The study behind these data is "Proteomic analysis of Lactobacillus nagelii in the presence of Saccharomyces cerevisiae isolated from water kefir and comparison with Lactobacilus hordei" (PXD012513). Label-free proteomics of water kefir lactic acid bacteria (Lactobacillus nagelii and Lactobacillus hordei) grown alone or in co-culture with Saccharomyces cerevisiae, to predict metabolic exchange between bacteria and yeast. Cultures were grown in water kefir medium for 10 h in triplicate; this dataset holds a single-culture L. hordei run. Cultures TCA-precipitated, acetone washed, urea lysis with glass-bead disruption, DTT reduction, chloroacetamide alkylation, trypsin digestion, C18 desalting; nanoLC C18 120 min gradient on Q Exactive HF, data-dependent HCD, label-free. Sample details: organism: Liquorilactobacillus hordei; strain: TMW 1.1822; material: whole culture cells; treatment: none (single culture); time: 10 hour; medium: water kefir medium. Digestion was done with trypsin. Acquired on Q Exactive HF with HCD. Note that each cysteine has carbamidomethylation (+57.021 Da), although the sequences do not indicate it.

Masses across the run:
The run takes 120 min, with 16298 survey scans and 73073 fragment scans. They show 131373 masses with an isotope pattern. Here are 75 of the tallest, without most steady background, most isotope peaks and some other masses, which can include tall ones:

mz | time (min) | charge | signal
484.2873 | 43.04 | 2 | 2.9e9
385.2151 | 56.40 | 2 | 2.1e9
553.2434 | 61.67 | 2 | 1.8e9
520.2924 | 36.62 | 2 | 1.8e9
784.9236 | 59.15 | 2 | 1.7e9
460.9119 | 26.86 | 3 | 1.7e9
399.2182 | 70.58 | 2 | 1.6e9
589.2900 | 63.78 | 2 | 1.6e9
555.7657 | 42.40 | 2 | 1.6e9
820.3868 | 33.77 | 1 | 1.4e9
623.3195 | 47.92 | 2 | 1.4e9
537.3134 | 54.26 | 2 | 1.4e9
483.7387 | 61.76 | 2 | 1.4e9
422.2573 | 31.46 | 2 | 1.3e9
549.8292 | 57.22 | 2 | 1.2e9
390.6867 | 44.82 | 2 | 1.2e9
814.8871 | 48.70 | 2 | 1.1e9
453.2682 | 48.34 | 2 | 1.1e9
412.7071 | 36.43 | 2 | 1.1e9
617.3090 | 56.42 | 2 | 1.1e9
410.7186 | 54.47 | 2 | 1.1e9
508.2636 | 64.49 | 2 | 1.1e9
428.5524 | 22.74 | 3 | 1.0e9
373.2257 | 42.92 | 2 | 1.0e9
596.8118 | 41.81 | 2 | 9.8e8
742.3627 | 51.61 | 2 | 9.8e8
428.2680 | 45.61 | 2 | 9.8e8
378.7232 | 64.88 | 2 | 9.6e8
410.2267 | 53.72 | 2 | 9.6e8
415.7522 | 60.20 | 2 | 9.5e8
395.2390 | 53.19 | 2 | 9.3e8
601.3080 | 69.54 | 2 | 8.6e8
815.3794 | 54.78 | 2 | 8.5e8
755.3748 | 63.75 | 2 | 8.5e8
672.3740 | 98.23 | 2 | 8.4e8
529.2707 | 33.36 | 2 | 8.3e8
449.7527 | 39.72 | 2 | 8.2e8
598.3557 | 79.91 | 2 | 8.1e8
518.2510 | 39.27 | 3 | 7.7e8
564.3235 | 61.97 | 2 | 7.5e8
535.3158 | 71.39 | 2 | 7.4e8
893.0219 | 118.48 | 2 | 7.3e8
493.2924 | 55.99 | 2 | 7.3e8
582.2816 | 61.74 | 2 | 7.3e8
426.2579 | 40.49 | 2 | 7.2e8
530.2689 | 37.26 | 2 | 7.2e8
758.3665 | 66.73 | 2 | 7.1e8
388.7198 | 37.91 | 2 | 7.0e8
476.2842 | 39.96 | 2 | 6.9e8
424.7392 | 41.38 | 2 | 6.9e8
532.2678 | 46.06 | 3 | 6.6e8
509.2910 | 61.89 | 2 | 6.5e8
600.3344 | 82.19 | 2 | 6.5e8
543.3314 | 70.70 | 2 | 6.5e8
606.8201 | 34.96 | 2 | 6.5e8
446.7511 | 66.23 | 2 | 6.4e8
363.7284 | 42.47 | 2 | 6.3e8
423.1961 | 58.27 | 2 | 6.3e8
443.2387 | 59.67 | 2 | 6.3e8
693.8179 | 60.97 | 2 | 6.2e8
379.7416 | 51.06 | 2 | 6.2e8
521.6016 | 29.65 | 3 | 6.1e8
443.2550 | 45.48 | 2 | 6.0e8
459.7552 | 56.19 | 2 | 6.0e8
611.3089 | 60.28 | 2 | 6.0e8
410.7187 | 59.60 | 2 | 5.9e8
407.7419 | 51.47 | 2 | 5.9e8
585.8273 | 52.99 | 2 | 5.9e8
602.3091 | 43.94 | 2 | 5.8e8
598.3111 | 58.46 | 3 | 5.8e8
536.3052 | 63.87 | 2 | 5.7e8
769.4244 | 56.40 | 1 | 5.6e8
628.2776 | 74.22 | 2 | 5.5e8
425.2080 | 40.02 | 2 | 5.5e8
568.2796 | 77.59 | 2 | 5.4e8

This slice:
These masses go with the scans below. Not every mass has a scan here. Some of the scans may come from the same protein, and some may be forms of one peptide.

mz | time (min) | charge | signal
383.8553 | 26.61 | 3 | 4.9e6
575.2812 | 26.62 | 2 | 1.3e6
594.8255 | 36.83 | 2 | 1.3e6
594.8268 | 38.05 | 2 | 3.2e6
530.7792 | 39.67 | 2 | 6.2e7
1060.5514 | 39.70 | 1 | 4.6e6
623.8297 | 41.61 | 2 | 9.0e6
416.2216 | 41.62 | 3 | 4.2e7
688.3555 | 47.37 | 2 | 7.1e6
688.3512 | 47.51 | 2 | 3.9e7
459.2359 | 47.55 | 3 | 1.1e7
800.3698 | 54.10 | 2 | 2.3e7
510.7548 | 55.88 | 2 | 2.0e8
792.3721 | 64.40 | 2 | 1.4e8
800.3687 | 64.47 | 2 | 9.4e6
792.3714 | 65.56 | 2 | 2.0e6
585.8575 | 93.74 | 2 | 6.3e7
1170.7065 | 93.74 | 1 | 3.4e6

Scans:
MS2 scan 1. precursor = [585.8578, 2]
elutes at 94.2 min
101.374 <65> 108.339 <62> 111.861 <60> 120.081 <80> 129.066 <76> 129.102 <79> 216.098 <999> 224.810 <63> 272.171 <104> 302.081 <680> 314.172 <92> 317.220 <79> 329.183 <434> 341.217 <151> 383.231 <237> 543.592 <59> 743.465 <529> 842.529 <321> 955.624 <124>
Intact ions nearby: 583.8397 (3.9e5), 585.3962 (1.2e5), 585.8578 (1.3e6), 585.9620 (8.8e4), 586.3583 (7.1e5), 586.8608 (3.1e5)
First choice: TNLVLEAIVAK [90%]
From: Trigger factor (tig, A0A3S6QQN0, Liquorilactobacillus hordei)
Assignments: 129.102 (y1-H2O) | 216.098 (b2) | 314.172 (internal LEA) | 317.220 (y3) | 329.183 (b3) | 743.465 (y7) | 842.529 (y8) | 955.624 (y9)

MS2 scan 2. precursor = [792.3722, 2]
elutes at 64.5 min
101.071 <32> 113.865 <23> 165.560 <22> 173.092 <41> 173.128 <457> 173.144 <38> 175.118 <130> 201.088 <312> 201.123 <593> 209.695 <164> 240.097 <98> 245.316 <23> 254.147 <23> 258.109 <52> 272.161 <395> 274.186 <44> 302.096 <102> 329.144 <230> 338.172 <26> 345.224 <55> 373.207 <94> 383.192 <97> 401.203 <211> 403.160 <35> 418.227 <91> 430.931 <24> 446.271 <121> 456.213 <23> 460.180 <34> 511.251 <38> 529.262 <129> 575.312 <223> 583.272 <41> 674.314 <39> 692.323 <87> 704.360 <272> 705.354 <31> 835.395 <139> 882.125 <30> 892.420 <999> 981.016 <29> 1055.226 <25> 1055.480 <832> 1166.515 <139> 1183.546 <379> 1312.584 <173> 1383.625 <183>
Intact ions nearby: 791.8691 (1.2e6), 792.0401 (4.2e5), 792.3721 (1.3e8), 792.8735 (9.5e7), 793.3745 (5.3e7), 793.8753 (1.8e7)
First choice: SLAEQYGMEETAVR [99%]
From: Trigger factor (tig, A0A3S6QQN0, Liquorilactobacillus hordei)
Assignments: 101.071 (imm(Q)) | 173.092 (internal TA) | 173.128 (a2) | 175.118 (y1) | 201.088 (internal AE) | 201.123 (b2) | 240.097 (internal EQ-H2O) | 254.147 (b3-H2O) | 258.109 (internal EQ) | 272.161 (b3) | 274.186 (y2) | 329.144 (internal AEQ) | 345.224 (y3) | 373.207 (a4) | 383.192 (b4-H2O) | 401.203 (b4) | 446.271 (y4) | 511.251 (b5-H2O) | 529.262 (b5) | 575.312 (y5) | 583.272 (y10-H2O^2) | 674.314 (b6-H2O) | 692.323 (b6) | 704.360 (y6) | 835.395 (y7) | 892.420 (y8) | 1055.480 (y9) | 1166.515 (y10-NH3) | 1183.546 (y10) | 1312.584 (y11) | 1383.625 (y12)

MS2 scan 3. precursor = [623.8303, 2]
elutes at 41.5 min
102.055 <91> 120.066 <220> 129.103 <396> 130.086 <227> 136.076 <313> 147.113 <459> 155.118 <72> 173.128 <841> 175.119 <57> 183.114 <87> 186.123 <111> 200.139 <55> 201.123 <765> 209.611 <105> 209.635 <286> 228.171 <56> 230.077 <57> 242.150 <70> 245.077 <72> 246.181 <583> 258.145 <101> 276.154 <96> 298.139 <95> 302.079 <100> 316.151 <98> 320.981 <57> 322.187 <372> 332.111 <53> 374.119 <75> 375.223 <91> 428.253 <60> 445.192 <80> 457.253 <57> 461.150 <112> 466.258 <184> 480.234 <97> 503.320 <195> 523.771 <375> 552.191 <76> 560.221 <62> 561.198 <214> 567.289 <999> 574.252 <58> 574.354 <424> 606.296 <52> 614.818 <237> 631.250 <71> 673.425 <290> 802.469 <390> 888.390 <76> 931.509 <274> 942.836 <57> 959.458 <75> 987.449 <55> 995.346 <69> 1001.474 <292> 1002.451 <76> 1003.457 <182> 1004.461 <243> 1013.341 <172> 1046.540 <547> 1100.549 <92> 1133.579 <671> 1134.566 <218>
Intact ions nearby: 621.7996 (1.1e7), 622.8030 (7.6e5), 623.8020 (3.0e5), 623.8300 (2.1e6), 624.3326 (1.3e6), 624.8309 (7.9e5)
First choice: ISDEEVAKEVK [99%]
From: Trigger factor (tig, A0A3S6QQN0, Liquorilactobacillus hordei)
Assignments: 102.055 (imm(E)) | 129.103 (y1-H2O) | 130.086 (y1-NH3) | 147.113 (y1) | 173.128 (a2) | 183.114 (b2-H2O) | 200.139 (internal AK) | 201.123 (b2) | 228.171 (y2-H2O) | 245.077 (internal DE) | 246.181 (y2) | 258.145 (internal KE) | 298.139 (b3-H2O) | 316.151 (b3) | 332.111 (internal SDE) | 374.119 (internal DEE) | 375.223 (y3) | 428.253 (internal EVAK) | 445.192 (b4) | 457.253 (y8-H2O^2) | 461.150 (internal SDEE) | 466.258 (y8^2) | 503.320 (y4) | 523.771 (y9^2) | 567.289 (y10^2) | 574.354 (y5) | 614.818 (parent-H2O^2) | 673.425 (y6) | 802.469 (y7) | 931.509 (y8) | 1001.474 (b9) | 1046.540 (y9) | 1100.549 (b10) | 1133.579 (y10)

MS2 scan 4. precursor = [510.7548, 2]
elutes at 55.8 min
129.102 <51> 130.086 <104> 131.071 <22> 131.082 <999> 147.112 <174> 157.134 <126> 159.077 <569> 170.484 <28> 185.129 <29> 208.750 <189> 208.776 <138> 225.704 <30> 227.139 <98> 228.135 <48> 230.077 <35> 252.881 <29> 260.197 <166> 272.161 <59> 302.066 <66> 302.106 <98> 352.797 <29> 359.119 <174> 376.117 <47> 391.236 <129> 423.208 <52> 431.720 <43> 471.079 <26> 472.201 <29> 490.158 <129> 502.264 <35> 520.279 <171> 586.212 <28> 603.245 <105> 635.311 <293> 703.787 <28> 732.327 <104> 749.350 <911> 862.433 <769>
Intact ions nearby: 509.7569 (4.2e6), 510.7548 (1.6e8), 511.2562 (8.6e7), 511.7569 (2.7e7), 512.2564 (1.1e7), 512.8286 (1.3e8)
First choice: SALNDEMLK [99%]
From: Trigger factor (tig, A0A3S6QQN0, Liquorilactobacillus hordei)
Assignments: 129.102 (y1-H2O) | 130.086 (y1-NH3) | 131.082 (a2) | 147.112 (y1) | 157.134 (internal AL-CO) | 159.077 (b2) | 185.129 (internal AL) | 228.135 (internal LN) | 230.077 (internal ND) | 260.197 (y2) | 272.161 (b3) | 359.119 (internal NDE) | 376.117 (internal DEM) | 391.236 (y3) | 423.208 (y7-NH3^2) | 431.720 (y7^2) | 472.201 (internal LNDE) | 490.158 (internal NDEM) | 502.264 (y4-H2O) | 520.279 (y4) | 635.311 (y5) | 732.327 (y6-NH3) | 749.350 (y6) | 862.433 (y7)

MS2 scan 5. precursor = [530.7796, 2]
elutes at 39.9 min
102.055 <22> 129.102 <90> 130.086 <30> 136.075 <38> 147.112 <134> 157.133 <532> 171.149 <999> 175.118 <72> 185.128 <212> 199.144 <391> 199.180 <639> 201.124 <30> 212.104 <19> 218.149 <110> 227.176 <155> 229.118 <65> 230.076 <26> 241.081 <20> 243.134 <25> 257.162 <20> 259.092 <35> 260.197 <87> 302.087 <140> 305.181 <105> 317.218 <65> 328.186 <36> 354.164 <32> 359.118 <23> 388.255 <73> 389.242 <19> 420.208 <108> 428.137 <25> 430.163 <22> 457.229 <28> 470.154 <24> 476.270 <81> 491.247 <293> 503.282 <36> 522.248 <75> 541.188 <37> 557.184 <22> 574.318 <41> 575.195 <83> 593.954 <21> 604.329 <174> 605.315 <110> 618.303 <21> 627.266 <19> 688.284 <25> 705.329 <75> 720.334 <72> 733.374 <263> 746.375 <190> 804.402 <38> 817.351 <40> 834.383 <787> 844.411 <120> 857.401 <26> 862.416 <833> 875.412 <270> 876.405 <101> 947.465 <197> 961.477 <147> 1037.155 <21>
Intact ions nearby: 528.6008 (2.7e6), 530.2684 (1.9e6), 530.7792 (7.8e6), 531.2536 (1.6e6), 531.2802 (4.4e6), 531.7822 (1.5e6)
First choice: VVEEIADSAK [99%]
From: Trigger factor (tig, A0A3S6QQN0, Liquorilactobacillus hordei)
Assignments: 102.055 (imm(E)) | 129.102 (y1-H2O) | 130.086 (y1-NH3) | 147.112 (y1) | 157.133 (internal IA-CO) | 171.149 (a2) | 185.128 (internal IA) | 199.144 (b2) | 201.124 (y2-NH3) | 218.149 (y2) | 229.118 (internal VE) | 241.081 (internal EE-H2O) | 243.134 (internal EI) | 259.092 (internal EE) | 305.181 (y3) | 328.186 (b3) | 420.208 (y4) | 457.229 (b4) | 491.247 (y5) | 604.329 (y6) | 733.374 (y7) | 844.411 (y8-H2O) | 862.416 (y8) | 961.477 (y9)

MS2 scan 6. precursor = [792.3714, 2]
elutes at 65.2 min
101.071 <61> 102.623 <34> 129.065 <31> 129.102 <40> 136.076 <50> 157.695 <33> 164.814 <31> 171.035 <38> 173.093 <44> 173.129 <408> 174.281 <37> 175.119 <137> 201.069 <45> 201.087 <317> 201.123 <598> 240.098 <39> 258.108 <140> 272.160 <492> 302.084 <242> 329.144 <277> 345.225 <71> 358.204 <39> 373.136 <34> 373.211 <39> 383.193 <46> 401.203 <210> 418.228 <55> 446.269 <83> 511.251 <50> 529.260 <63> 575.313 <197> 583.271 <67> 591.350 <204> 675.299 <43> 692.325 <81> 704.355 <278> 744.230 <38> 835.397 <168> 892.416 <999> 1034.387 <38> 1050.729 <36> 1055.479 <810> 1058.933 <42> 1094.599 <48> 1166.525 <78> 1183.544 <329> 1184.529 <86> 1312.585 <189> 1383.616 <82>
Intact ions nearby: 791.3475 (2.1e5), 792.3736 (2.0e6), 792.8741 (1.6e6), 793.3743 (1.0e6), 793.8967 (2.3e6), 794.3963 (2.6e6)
The same precursor as scan 2. Shared peaks include that scan's y5, y6, y7, y8, y9, y10, y11 and y12.
First choice: SLAEQYGMEETAVR [99%]
From: Trigger factor (tig, A0A3S6QQN0, Liquorilactobacillus hordei)
Assignments: 101.071 (imm(Q)) | 136.076 (imm(Y)) | 173.093 (internal TA) | 173.129 (a2) | 175.119 (y1) | 201.087 (internal AE) | 201.123 (b2) | 240.098 (internal EQ-H2O) | 258.108 (internal EQ) | 272.160 (b3) | 329.144 (internal AEQ) | 345.225 (y3) | 383.193 (b4-H2O) | 401.203 (b4) | 446.269 (y4) | 511.251 (b5-H2O) | 529.260 (b5) | 575.313 (y5) | 583.271 (y10-H2O^2) | 675.299 (b6-NH3) | 692.325 (b6) | 704.355 (y6) | 835.397 (y7) | 892.416 (y8) | 1055.479 (y9) | 1166.525 (y10-NH3) | 1183.544 (y10) | 1312.585 (y11) | 1383.616 (y12)

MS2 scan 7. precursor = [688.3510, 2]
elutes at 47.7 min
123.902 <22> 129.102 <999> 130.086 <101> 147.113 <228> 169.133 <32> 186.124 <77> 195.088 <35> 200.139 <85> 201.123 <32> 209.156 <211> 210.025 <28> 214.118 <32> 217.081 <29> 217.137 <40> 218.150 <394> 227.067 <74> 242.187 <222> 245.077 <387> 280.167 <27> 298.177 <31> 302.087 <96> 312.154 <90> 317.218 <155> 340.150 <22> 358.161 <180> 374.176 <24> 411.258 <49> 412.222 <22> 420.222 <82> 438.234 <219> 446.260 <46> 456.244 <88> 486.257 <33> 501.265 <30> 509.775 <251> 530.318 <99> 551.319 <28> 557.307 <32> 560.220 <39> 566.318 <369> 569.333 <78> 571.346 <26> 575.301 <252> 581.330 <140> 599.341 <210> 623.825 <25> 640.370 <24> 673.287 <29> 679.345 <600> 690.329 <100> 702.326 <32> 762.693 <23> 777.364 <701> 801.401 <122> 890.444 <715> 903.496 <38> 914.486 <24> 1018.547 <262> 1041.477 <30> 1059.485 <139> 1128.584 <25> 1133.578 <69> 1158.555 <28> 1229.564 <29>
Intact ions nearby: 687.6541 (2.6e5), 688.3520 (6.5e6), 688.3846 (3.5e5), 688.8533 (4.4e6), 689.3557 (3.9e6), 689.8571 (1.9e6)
First choice: EDIKISDEEVAK [99%]
From: Trigger factor (tig, A0A3S6QQN0, Liquorilactobacillus hordei)
Assignments: 129.102 (y1-H2O) | 130.086 (y1-NH3) | 147.113 (y1) | 200.139 (y2-H2O) | 201.123 (y2-NH3) | 217.081 (a2) | 218.150 (y2) | 227.067 (b2-H2O) | 242.187 (internal IK) | 245.077 (b2) | 317.218 (y3) | 340.150 (b3-H2O) | 358.161 (b3) | 446.260 (y4) | 486.257 (b4) | 501.265 (y9-NH3^2) | 509.775 (y9^2) | 557.307 (y10-H2O^2) | 566.318 (y10^2) | 571.346 (a5) | 575.301 (y5) | 581.330 (b5-H2O) | 599.341 (b5) | 623.825 (y11^2) | 679.345 (parent-H2O^2) | 690.329 (y6) | 777.364 (y7) | 801.401 (b7) | 890.444 (y8) | 1018.547 (y9) | 1041.477 (b9-H2O) | 1059.485 (b9) | 1158.555 (b10)

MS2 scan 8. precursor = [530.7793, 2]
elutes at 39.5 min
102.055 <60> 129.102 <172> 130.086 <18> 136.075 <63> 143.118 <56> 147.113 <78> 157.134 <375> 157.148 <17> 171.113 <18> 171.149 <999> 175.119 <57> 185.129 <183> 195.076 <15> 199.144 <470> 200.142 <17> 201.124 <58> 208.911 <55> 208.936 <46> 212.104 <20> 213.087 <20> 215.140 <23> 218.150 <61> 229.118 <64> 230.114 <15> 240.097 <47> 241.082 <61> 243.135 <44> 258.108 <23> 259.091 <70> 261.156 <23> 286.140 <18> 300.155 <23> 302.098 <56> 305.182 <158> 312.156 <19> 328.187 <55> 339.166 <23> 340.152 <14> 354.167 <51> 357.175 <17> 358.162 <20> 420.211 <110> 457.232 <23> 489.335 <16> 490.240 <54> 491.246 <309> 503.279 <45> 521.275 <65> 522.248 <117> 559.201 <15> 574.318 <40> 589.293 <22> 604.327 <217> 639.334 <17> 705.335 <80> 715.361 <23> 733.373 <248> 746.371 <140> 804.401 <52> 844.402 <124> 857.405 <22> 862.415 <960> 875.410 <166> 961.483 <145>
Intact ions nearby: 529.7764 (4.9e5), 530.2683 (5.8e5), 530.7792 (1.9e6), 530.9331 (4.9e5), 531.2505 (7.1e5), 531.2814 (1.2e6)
The same precursor as scan 5 and at about the same time. The peaks in common include scan 5's y2, y3, y4, y5, y6, y7, y8 and y9.
First choice: VVEEIADSAK [99%]
From: Trigger factor (tig, A0A3S6QQN0, Liquorilactobacillus hordei)
Assignments: 102.055 (imm(E)) | 129.102 (y1-H2O) | 130.086 (y1-NH3) | 147.113 (y1) | 157.134 (internal IA-CO) | 171.149 (a2) | 185.129 (internal IA) | 199.144 (b2) | 201.124 (y2-NH3) | 215.140 (internal EI-CO) | 218.150 (y2) | 229.118 (internal VE) | 241.082 (internal EE-H2O) | 243.135 (internal EI) | 259.091 (internal EE) | 300.155 (internal IAD) | 305.182 (y3) | 328.187 (b3) | 340.152 (internal VEE-H2O) | 358.162 (internal VEE) | 420.211 (y4) | 457.232 (b4) | 491.246 (y5) | 604.327 (y6) | 715.361 (y7-H2O) | 733.373 (y7) | 844.402 (y8-H2O) | 862.415 (y8) | 961.483 (y9)
Likely interfering peptide: QEVSQWER (2+, m/z 531.25): 175.119 (y1) | 258.108 (b2) | 357.175 (b3) | 490.240 (y3) | 705.335 (y5) | 804.401 (y6)

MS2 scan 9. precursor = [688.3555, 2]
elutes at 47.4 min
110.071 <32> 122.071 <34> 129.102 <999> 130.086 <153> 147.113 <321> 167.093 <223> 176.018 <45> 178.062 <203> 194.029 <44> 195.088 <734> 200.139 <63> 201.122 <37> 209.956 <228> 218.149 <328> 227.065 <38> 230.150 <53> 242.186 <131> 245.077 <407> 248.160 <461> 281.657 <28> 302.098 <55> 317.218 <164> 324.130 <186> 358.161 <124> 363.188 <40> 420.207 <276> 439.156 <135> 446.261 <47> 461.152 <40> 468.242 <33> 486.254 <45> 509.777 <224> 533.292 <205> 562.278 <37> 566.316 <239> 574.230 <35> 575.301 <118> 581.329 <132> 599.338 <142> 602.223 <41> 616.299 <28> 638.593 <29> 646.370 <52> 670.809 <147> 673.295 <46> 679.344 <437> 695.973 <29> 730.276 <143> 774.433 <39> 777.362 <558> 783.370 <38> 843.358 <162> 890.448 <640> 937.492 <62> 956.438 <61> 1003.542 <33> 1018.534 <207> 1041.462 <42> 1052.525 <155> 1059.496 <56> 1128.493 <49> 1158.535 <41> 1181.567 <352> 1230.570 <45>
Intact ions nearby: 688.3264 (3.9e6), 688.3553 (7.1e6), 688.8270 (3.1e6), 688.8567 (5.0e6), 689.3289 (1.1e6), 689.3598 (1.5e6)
The same precursor as scan 7 and at about the same time. Shared peaks include that scan's y3, y4, y5, y7, y8, y9, y9^2 and y10^2.
First choice: EDIKISDEEVAK [90%]
From: Trigger factor (tig, A0A3S6QQN0, Liquorilactobacillus hordei)
Assignments: 129.102 (y1-H2O) | 130.086 (y1-NH3) | 147.113 (y1) | 200.139 (y2-H2O) | 201.122 (y2-NH3) | 218.149 (y2) | 227.065 (b2-H2O) | 242.186 (internal IK) | 245.077 (b2) | 317.218 (y3) | 358.161 (b3) | 446.261 (y4) | 461.152 (internal SDEE) | 468.242 (b4-H2O) | 486.254 (b4) | 509.777 (y9^2) | 566.316 (y10^2) | 575.301 (y5) | 581.329 (b5-H2O) | 599.338 (b5) | 679.344 (parent-H2O^2) | 777.362 (y7) | 890.448 (y8) | 1018.534 (y9) | 1041.462 (b9-H2O) | 1059.496 (b9)
Likely interfering peptide: GHEDYQIIGDTK (2+, m/z 688.33): 195.088 (b2) | 248.160 (y2) | 324.130 (b3) | 363.188 (y3) | 420.207 (y4) | 439.156 (b4) | 533.292 (y5) | 602.223 (b5) | 730.276 (b6) | 774.433 (y7) | 843.358 (b7) | 1052.525 (y9) | 1128.493 (b10) | 1181.567 (y10)

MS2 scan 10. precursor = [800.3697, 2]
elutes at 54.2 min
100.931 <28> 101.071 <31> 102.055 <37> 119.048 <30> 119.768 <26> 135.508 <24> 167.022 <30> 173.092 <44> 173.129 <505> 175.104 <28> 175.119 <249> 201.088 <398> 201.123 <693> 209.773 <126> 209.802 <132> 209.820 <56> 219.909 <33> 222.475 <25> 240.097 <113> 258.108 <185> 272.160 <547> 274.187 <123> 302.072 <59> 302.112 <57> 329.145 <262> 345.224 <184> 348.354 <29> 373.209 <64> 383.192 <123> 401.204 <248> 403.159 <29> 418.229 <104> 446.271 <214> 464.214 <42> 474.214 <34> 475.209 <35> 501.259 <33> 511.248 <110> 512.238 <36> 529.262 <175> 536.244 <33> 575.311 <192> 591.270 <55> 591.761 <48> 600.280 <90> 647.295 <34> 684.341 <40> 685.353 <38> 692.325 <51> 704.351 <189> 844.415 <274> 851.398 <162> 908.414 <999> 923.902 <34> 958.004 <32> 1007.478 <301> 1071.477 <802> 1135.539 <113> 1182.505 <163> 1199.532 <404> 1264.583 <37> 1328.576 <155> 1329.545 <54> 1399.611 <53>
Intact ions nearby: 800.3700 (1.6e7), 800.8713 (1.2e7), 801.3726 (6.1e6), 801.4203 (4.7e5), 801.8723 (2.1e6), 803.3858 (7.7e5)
Compared with scan 2, this peptide measures about 15.99 Da heavier. Recurring here: that scan's b5, b6, y1, y2, y3, y4, y5 and y6. Moved by the same mass: that scan's y7 to 851.398, y8 to 908.414, y9 to 1071.477, y10 to 1199.532, y11 to 1328.576.
First choice: SLAEQYGM(ox)EETAVR [99%]
From: Trigger factor (tig, A0A3S6QQN0, Liquorilactobacillus hordei)
Assignments: 101.071 (imm(Q)) | 102.055 (imm(E)) | 173.092 (internal TA) | 173.129 (a2) | 175.119 (y1) | 201.088 (internal AE) | 201.123 (b2) | 240.097 (internal EQ-H2O) | 258.108 (internal EQ) | 272.160 (b3) | 274.187 (y2) | 329.145 (internal AEQ) | 345.224 (y3) | 373.209 (a4) | 383.192 (b4-H2O) | 401.204 (b4) | 446.271 (y4) | 511.248 (b5-H2O) | 512.238 (b5-NH3) | 529.262 (b5) | 536.244 (y9^2) | 575.311 (y5) | 591.270 (y10-H2O^2) | 591.761 (y10-NH3^2) | 692.325 (b6) | 704.351 (y6) | 844.415 (y8-CH4SO) | 851.398 (y7) | 908.414 (y8) | 1007.478 (y9-CH4SO) | 1071.477 (y9) | 1135.539 (y10-CH4SO) | 1182.505 (y10-NH3) | 1199.532 (y10) | 1264.583 (y11-CH4SO) | 1328.576 (y11) | 1399.611 (y12)

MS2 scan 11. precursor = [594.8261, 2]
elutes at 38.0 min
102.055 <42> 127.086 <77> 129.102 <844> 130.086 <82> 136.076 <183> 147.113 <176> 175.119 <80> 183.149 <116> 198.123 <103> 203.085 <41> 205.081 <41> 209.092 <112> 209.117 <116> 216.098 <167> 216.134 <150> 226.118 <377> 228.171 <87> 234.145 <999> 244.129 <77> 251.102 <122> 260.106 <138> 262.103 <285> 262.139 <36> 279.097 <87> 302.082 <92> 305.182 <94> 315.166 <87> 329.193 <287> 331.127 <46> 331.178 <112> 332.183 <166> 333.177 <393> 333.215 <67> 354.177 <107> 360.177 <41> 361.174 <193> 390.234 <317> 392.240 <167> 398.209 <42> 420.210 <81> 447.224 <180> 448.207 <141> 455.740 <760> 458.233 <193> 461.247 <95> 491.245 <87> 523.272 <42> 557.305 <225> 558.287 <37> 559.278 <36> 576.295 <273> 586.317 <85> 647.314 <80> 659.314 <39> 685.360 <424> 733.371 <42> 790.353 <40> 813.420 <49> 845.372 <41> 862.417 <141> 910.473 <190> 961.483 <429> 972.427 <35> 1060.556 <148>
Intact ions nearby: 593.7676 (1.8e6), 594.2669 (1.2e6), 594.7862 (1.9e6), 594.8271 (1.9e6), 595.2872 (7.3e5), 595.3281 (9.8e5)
Against scan 5, the neutral mass is about 128.09 Da heavier. Recurring here: that scan's y1, y3, y4, y5, y7, y8 and y9.
First choice: KVVEEIADSAK [85%]
From: Trigger factor (tig, A0A3S6QQN0, Liquorilactobacillus hordei)
Assignments: 102.055 (imm(E)) | 129.102 (y1-H2O) | 130.086 (y1-NH3) | 147.113 (y1) | 228.171 (b2) | 305.182 (y3) | 420.210 (y4) | 491.245 (y5) | 586.317 (parent-NH3^2) | 733.371 (y7) | 862.417 (y8) | 961.483 (y9) | 1060.556 (y10)

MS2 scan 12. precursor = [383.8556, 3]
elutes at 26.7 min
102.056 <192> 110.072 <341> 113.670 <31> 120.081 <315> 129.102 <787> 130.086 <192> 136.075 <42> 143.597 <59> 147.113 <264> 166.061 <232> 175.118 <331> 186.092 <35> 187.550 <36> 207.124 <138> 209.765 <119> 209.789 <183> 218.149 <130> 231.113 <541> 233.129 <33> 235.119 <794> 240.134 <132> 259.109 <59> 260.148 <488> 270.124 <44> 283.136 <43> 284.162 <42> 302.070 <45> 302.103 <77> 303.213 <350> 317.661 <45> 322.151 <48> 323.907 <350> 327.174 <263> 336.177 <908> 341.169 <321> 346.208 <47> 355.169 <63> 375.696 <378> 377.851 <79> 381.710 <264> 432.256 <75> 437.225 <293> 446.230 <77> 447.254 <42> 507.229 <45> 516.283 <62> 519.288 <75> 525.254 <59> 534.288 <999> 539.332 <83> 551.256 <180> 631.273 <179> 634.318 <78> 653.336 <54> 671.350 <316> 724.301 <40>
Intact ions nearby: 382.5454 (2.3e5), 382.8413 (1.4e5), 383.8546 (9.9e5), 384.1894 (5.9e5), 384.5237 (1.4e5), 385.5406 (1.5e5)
First choice: (pyro)-QFEKDSEKR [99%]
From: Trigger factor (tig, A0A3S6QQN0, Liquorilactobacillus hordei)
Assignments: 102.056 (imm(E)) | 120.081 (imm(F)) | 143.597 (y2-NH3^2) | 175.118 (y1) | 231.113 (a2) | 259.109 (b2) | 260.148 (y4^2) | 303.213 (y2) | 317.661 (y5^2) | 377.851 (parent-H2O^3) | 381.710 (y6^2) | 432.256 (y3) | 437.225 (y7-H2O^2) | 446.230 (y7^2) | 519.288 (y4) | 631.273 (b5) | 634.318 (y5)

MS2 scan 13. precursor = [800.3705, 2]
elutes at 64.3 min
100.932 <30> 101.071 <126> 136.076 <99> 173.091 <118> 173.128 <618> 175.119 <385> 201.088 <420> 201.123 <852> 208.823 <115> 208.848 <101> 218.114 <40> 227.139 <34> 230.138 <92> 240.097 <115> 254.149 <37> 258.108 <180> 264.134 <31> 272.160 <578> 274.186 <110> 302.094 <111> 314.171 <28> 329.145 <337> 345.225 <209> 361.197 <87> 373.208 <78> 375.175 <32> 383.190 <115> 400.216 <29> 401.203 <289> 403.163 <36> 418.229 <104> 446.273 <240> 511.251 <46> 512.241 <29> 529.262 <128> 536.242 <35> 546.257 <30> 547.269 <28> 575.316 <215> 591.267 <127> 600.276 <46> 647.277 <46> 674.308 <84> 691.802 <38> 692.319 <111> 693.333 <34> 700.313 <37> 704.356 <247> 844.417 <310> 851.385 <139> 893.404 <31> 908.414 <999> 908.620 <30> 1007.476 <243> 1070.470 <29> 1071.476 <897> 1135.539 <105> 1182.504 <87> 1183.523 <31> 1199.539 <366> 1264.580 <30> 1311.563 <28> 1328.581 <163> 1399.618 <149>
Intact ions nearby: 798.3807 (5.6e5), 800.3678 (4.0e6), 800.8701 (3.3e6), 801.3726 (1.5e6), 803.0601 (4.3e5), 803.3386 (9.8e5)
Same precursor as scan 10, but 10 min later. Recurring here: scan 10's y6, y7, y8, y9, y9^2, y10, y11 and y12.
First choice: SLAEQYGM(ox)EETAVR [99%]
From: Trigger factor (tig, A0A3S6QQN0, Liquorilactobacillus hordei)
Assignments: 101.071 (imm(Q)) | 136.076 (imm(Y)) | 173.091 (internal TA) | 173.128 (a2) | 175.119 (y1) | 201.088 (internal AE) | 201.123 (b2) | 240.097 (internal EQ-H2O) | 254.149 (b3-H2O) | 258.108 (internal EQ) | 272.160 (b3) | 274.186 (y2) | 314.171 (internal LAE) | 329.145 (internal AEQ) | 345.225 (y3) | 373.208 (a4) | 383.190 (b4-H2O) | 401.203 (b4) | 446.273 (y4) | 511.251 (b5-H2O) | 512.241 (b5-NH3) | 529.262 (b5) | 536.242 (y9^2) | 575.316 (y5) | 591.267 (y10-H2O^2) | 600.276 (y10^2) | 674.308 (b6-H2O) | 691.802 (y12-NH3^2) | 692.319 (b6) | 700.313 (y12^2) | 704.356 (y6) | 844.417 (y8-CH4SO) | 851.385 (y7) | 908.414 (y8) | 1007.476 (y9-CH4SO) | 1071.476 (y9) | 1135.539 (y10-CH4SO) | 1182.504 (y10-NH3) | 1199.539 (y10) | 1264.580 (y11-CH4SO) | 1311.563 (y11-NH3) | 1328.581 (y11) | 1399.618 (y12)

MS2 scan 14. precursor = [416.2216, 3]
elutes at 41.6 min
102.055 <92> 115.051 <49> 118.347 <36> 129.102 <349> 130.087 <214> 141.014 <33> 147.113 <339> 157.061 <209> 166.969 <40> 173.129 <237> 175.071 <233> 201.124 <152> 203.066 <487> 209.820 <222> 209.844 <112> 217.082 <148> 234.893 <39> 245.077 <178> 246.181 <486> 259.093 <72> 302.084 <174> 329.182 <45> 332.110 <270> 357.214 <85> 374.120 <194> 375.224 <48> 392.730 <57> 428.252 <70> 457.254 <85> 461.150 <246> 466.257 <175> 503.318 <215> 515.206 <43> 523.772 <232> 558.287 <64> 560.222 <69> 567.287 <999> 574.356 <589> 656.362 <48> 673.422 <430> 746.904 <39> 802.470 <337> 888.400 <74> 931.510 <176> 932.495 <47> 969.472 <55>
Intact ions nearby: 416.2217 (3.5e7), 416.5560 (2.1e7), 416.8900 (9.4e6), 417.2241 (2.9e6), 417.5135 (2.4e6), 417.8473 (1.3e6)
Same neutral mass as scan 3, at another charge and at about the same time. Recurring here: that scan's y4, y5, y6, y7, y8, y8^2, y9^2 and y10^2.
First choice: ISDEEVAKEVK [99%]
From: Trigger factor (tig, A0A3S6QQN0, Liquorilactobacillus hordei)
Assignments: 102.055 (imm(E)) | 129.102 (y1-H2O) | 130.087 (y1-NH3) | 147.113 (y1) | 173.129 (a2) | 175.071 (internal SD-CO) | 201.124 (b2) | 203.066 (internal SD) | 217.082 (internal DE-CO) | 245.077 (internal DE) | 246.181 (y2) | 259.093 (internal EE) | 329.182 (internal AKE) | 332.110 (internal SDE) | 357.214 (y3-H2O) | 374.120 (internal DEE) | 375.224 (y3) | 392.730 (y7-H2O^2) | 428.252 (internal EVAK) | 457.254 (y8-H2O^2) | 461.150 (internal SDEE) | 466.257 (y8^2) | 503.318 (y4) | 523.772 (y9^2) | 558.287 (y10-H2O^2) | 567.287 (y10^2) | 574.356 (y5) | 673.422 (y6) | 802.470 (y7) | 931.510 (y8)

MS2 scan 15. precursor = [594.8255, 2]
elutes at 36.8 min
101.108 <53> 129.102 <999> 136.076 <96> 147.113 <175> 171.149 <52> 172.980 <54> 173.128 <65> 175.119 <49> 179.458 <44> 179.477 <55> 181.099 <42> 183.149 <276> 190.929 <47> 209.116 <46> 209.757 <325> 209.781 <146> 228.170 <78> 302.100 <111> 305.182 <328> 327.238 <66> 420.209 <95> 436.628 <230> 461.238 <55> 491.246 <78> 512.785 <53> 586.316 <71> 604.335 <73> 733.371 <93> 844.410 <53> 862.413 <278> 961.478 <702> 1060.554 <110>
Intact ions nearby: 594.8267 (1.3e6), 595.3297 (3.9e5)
The same precursor as scan 11. Recurring here: that scan's y1, y3, y4, y5, y7, y8, y9 and y10.
First choice: KVVEEIADSAK [99%]
From: Trigger factor (tig, A0A3S6QQN0, Liquorilactobacillus hordei)
Assignments: 101.108 (a1) | 129.102 (y1-H2O) | 147.113 (y1) | 228.170 (b2) | 305.182 (y3) | 327.238 (b3) | 420.209 (y4) | 491.246 (y5) | 586.316 (parent-NH3^2) | 604.335 (y6) | 733.371 (y7) | 844.410 (y8-H2O) | 862.413 (y8) | 961.478 (y9) | 1060.554 (y10)

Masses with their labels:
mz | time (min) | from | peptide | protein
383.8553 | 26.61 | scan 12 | (pyro)-QFEKDSEKR | tig
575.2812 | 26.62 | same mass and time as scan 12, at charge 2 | (pyro)-QFEKDSEKR | tig
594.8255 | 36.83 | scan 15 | KVVEEIADSAK | tig
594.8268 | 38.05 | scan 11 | KVVEEIADSAK | tig
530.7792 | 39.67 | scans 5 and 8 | VVEEIADSAK | tig
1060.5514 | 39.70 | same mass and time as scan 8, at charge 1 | VVEEIADSAK | tig
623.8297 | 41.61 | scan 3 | ISDEEVAKEVK | tig
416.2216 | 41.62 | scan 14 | ISDEEVAKEVK | tig
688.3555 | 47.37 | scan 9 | EDIKISDEEVAK | tig
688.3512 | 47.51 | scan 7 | EDIKISDEEVAK | tig
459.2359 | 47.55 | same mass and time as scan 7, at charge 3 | EDIKISDEEVAK | tig
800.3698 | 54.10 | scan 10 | SLAEQYGM(ox)EETAVR | tig
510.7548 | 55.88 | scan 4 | SALNDEMLK | tig
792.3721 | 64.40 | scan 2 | SLAEQYGMEETAVR | tig
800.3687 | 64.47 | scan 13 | SLAEQYGM(ox)EETAVR | tig
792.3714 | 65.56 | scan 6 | SLAEQYGMEETAVR | tig
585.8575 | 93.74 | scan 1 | TNLVLEAIVAK | tig
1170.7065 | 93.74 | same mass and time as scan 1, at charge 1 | TNLVLEAIVAK | tig

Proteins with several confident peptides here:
- Scans 1, 2, 3, 4, 5, 6, 7, 8, 9, 10, 11, 12, 13, 14 and 15: 8 peptides of Trigger factor (tig, A0A3S6QQN0, Liquorilactobacillus hordei). These scans cover residues 349-357, 360-408 and 415-425 of its 434 residues.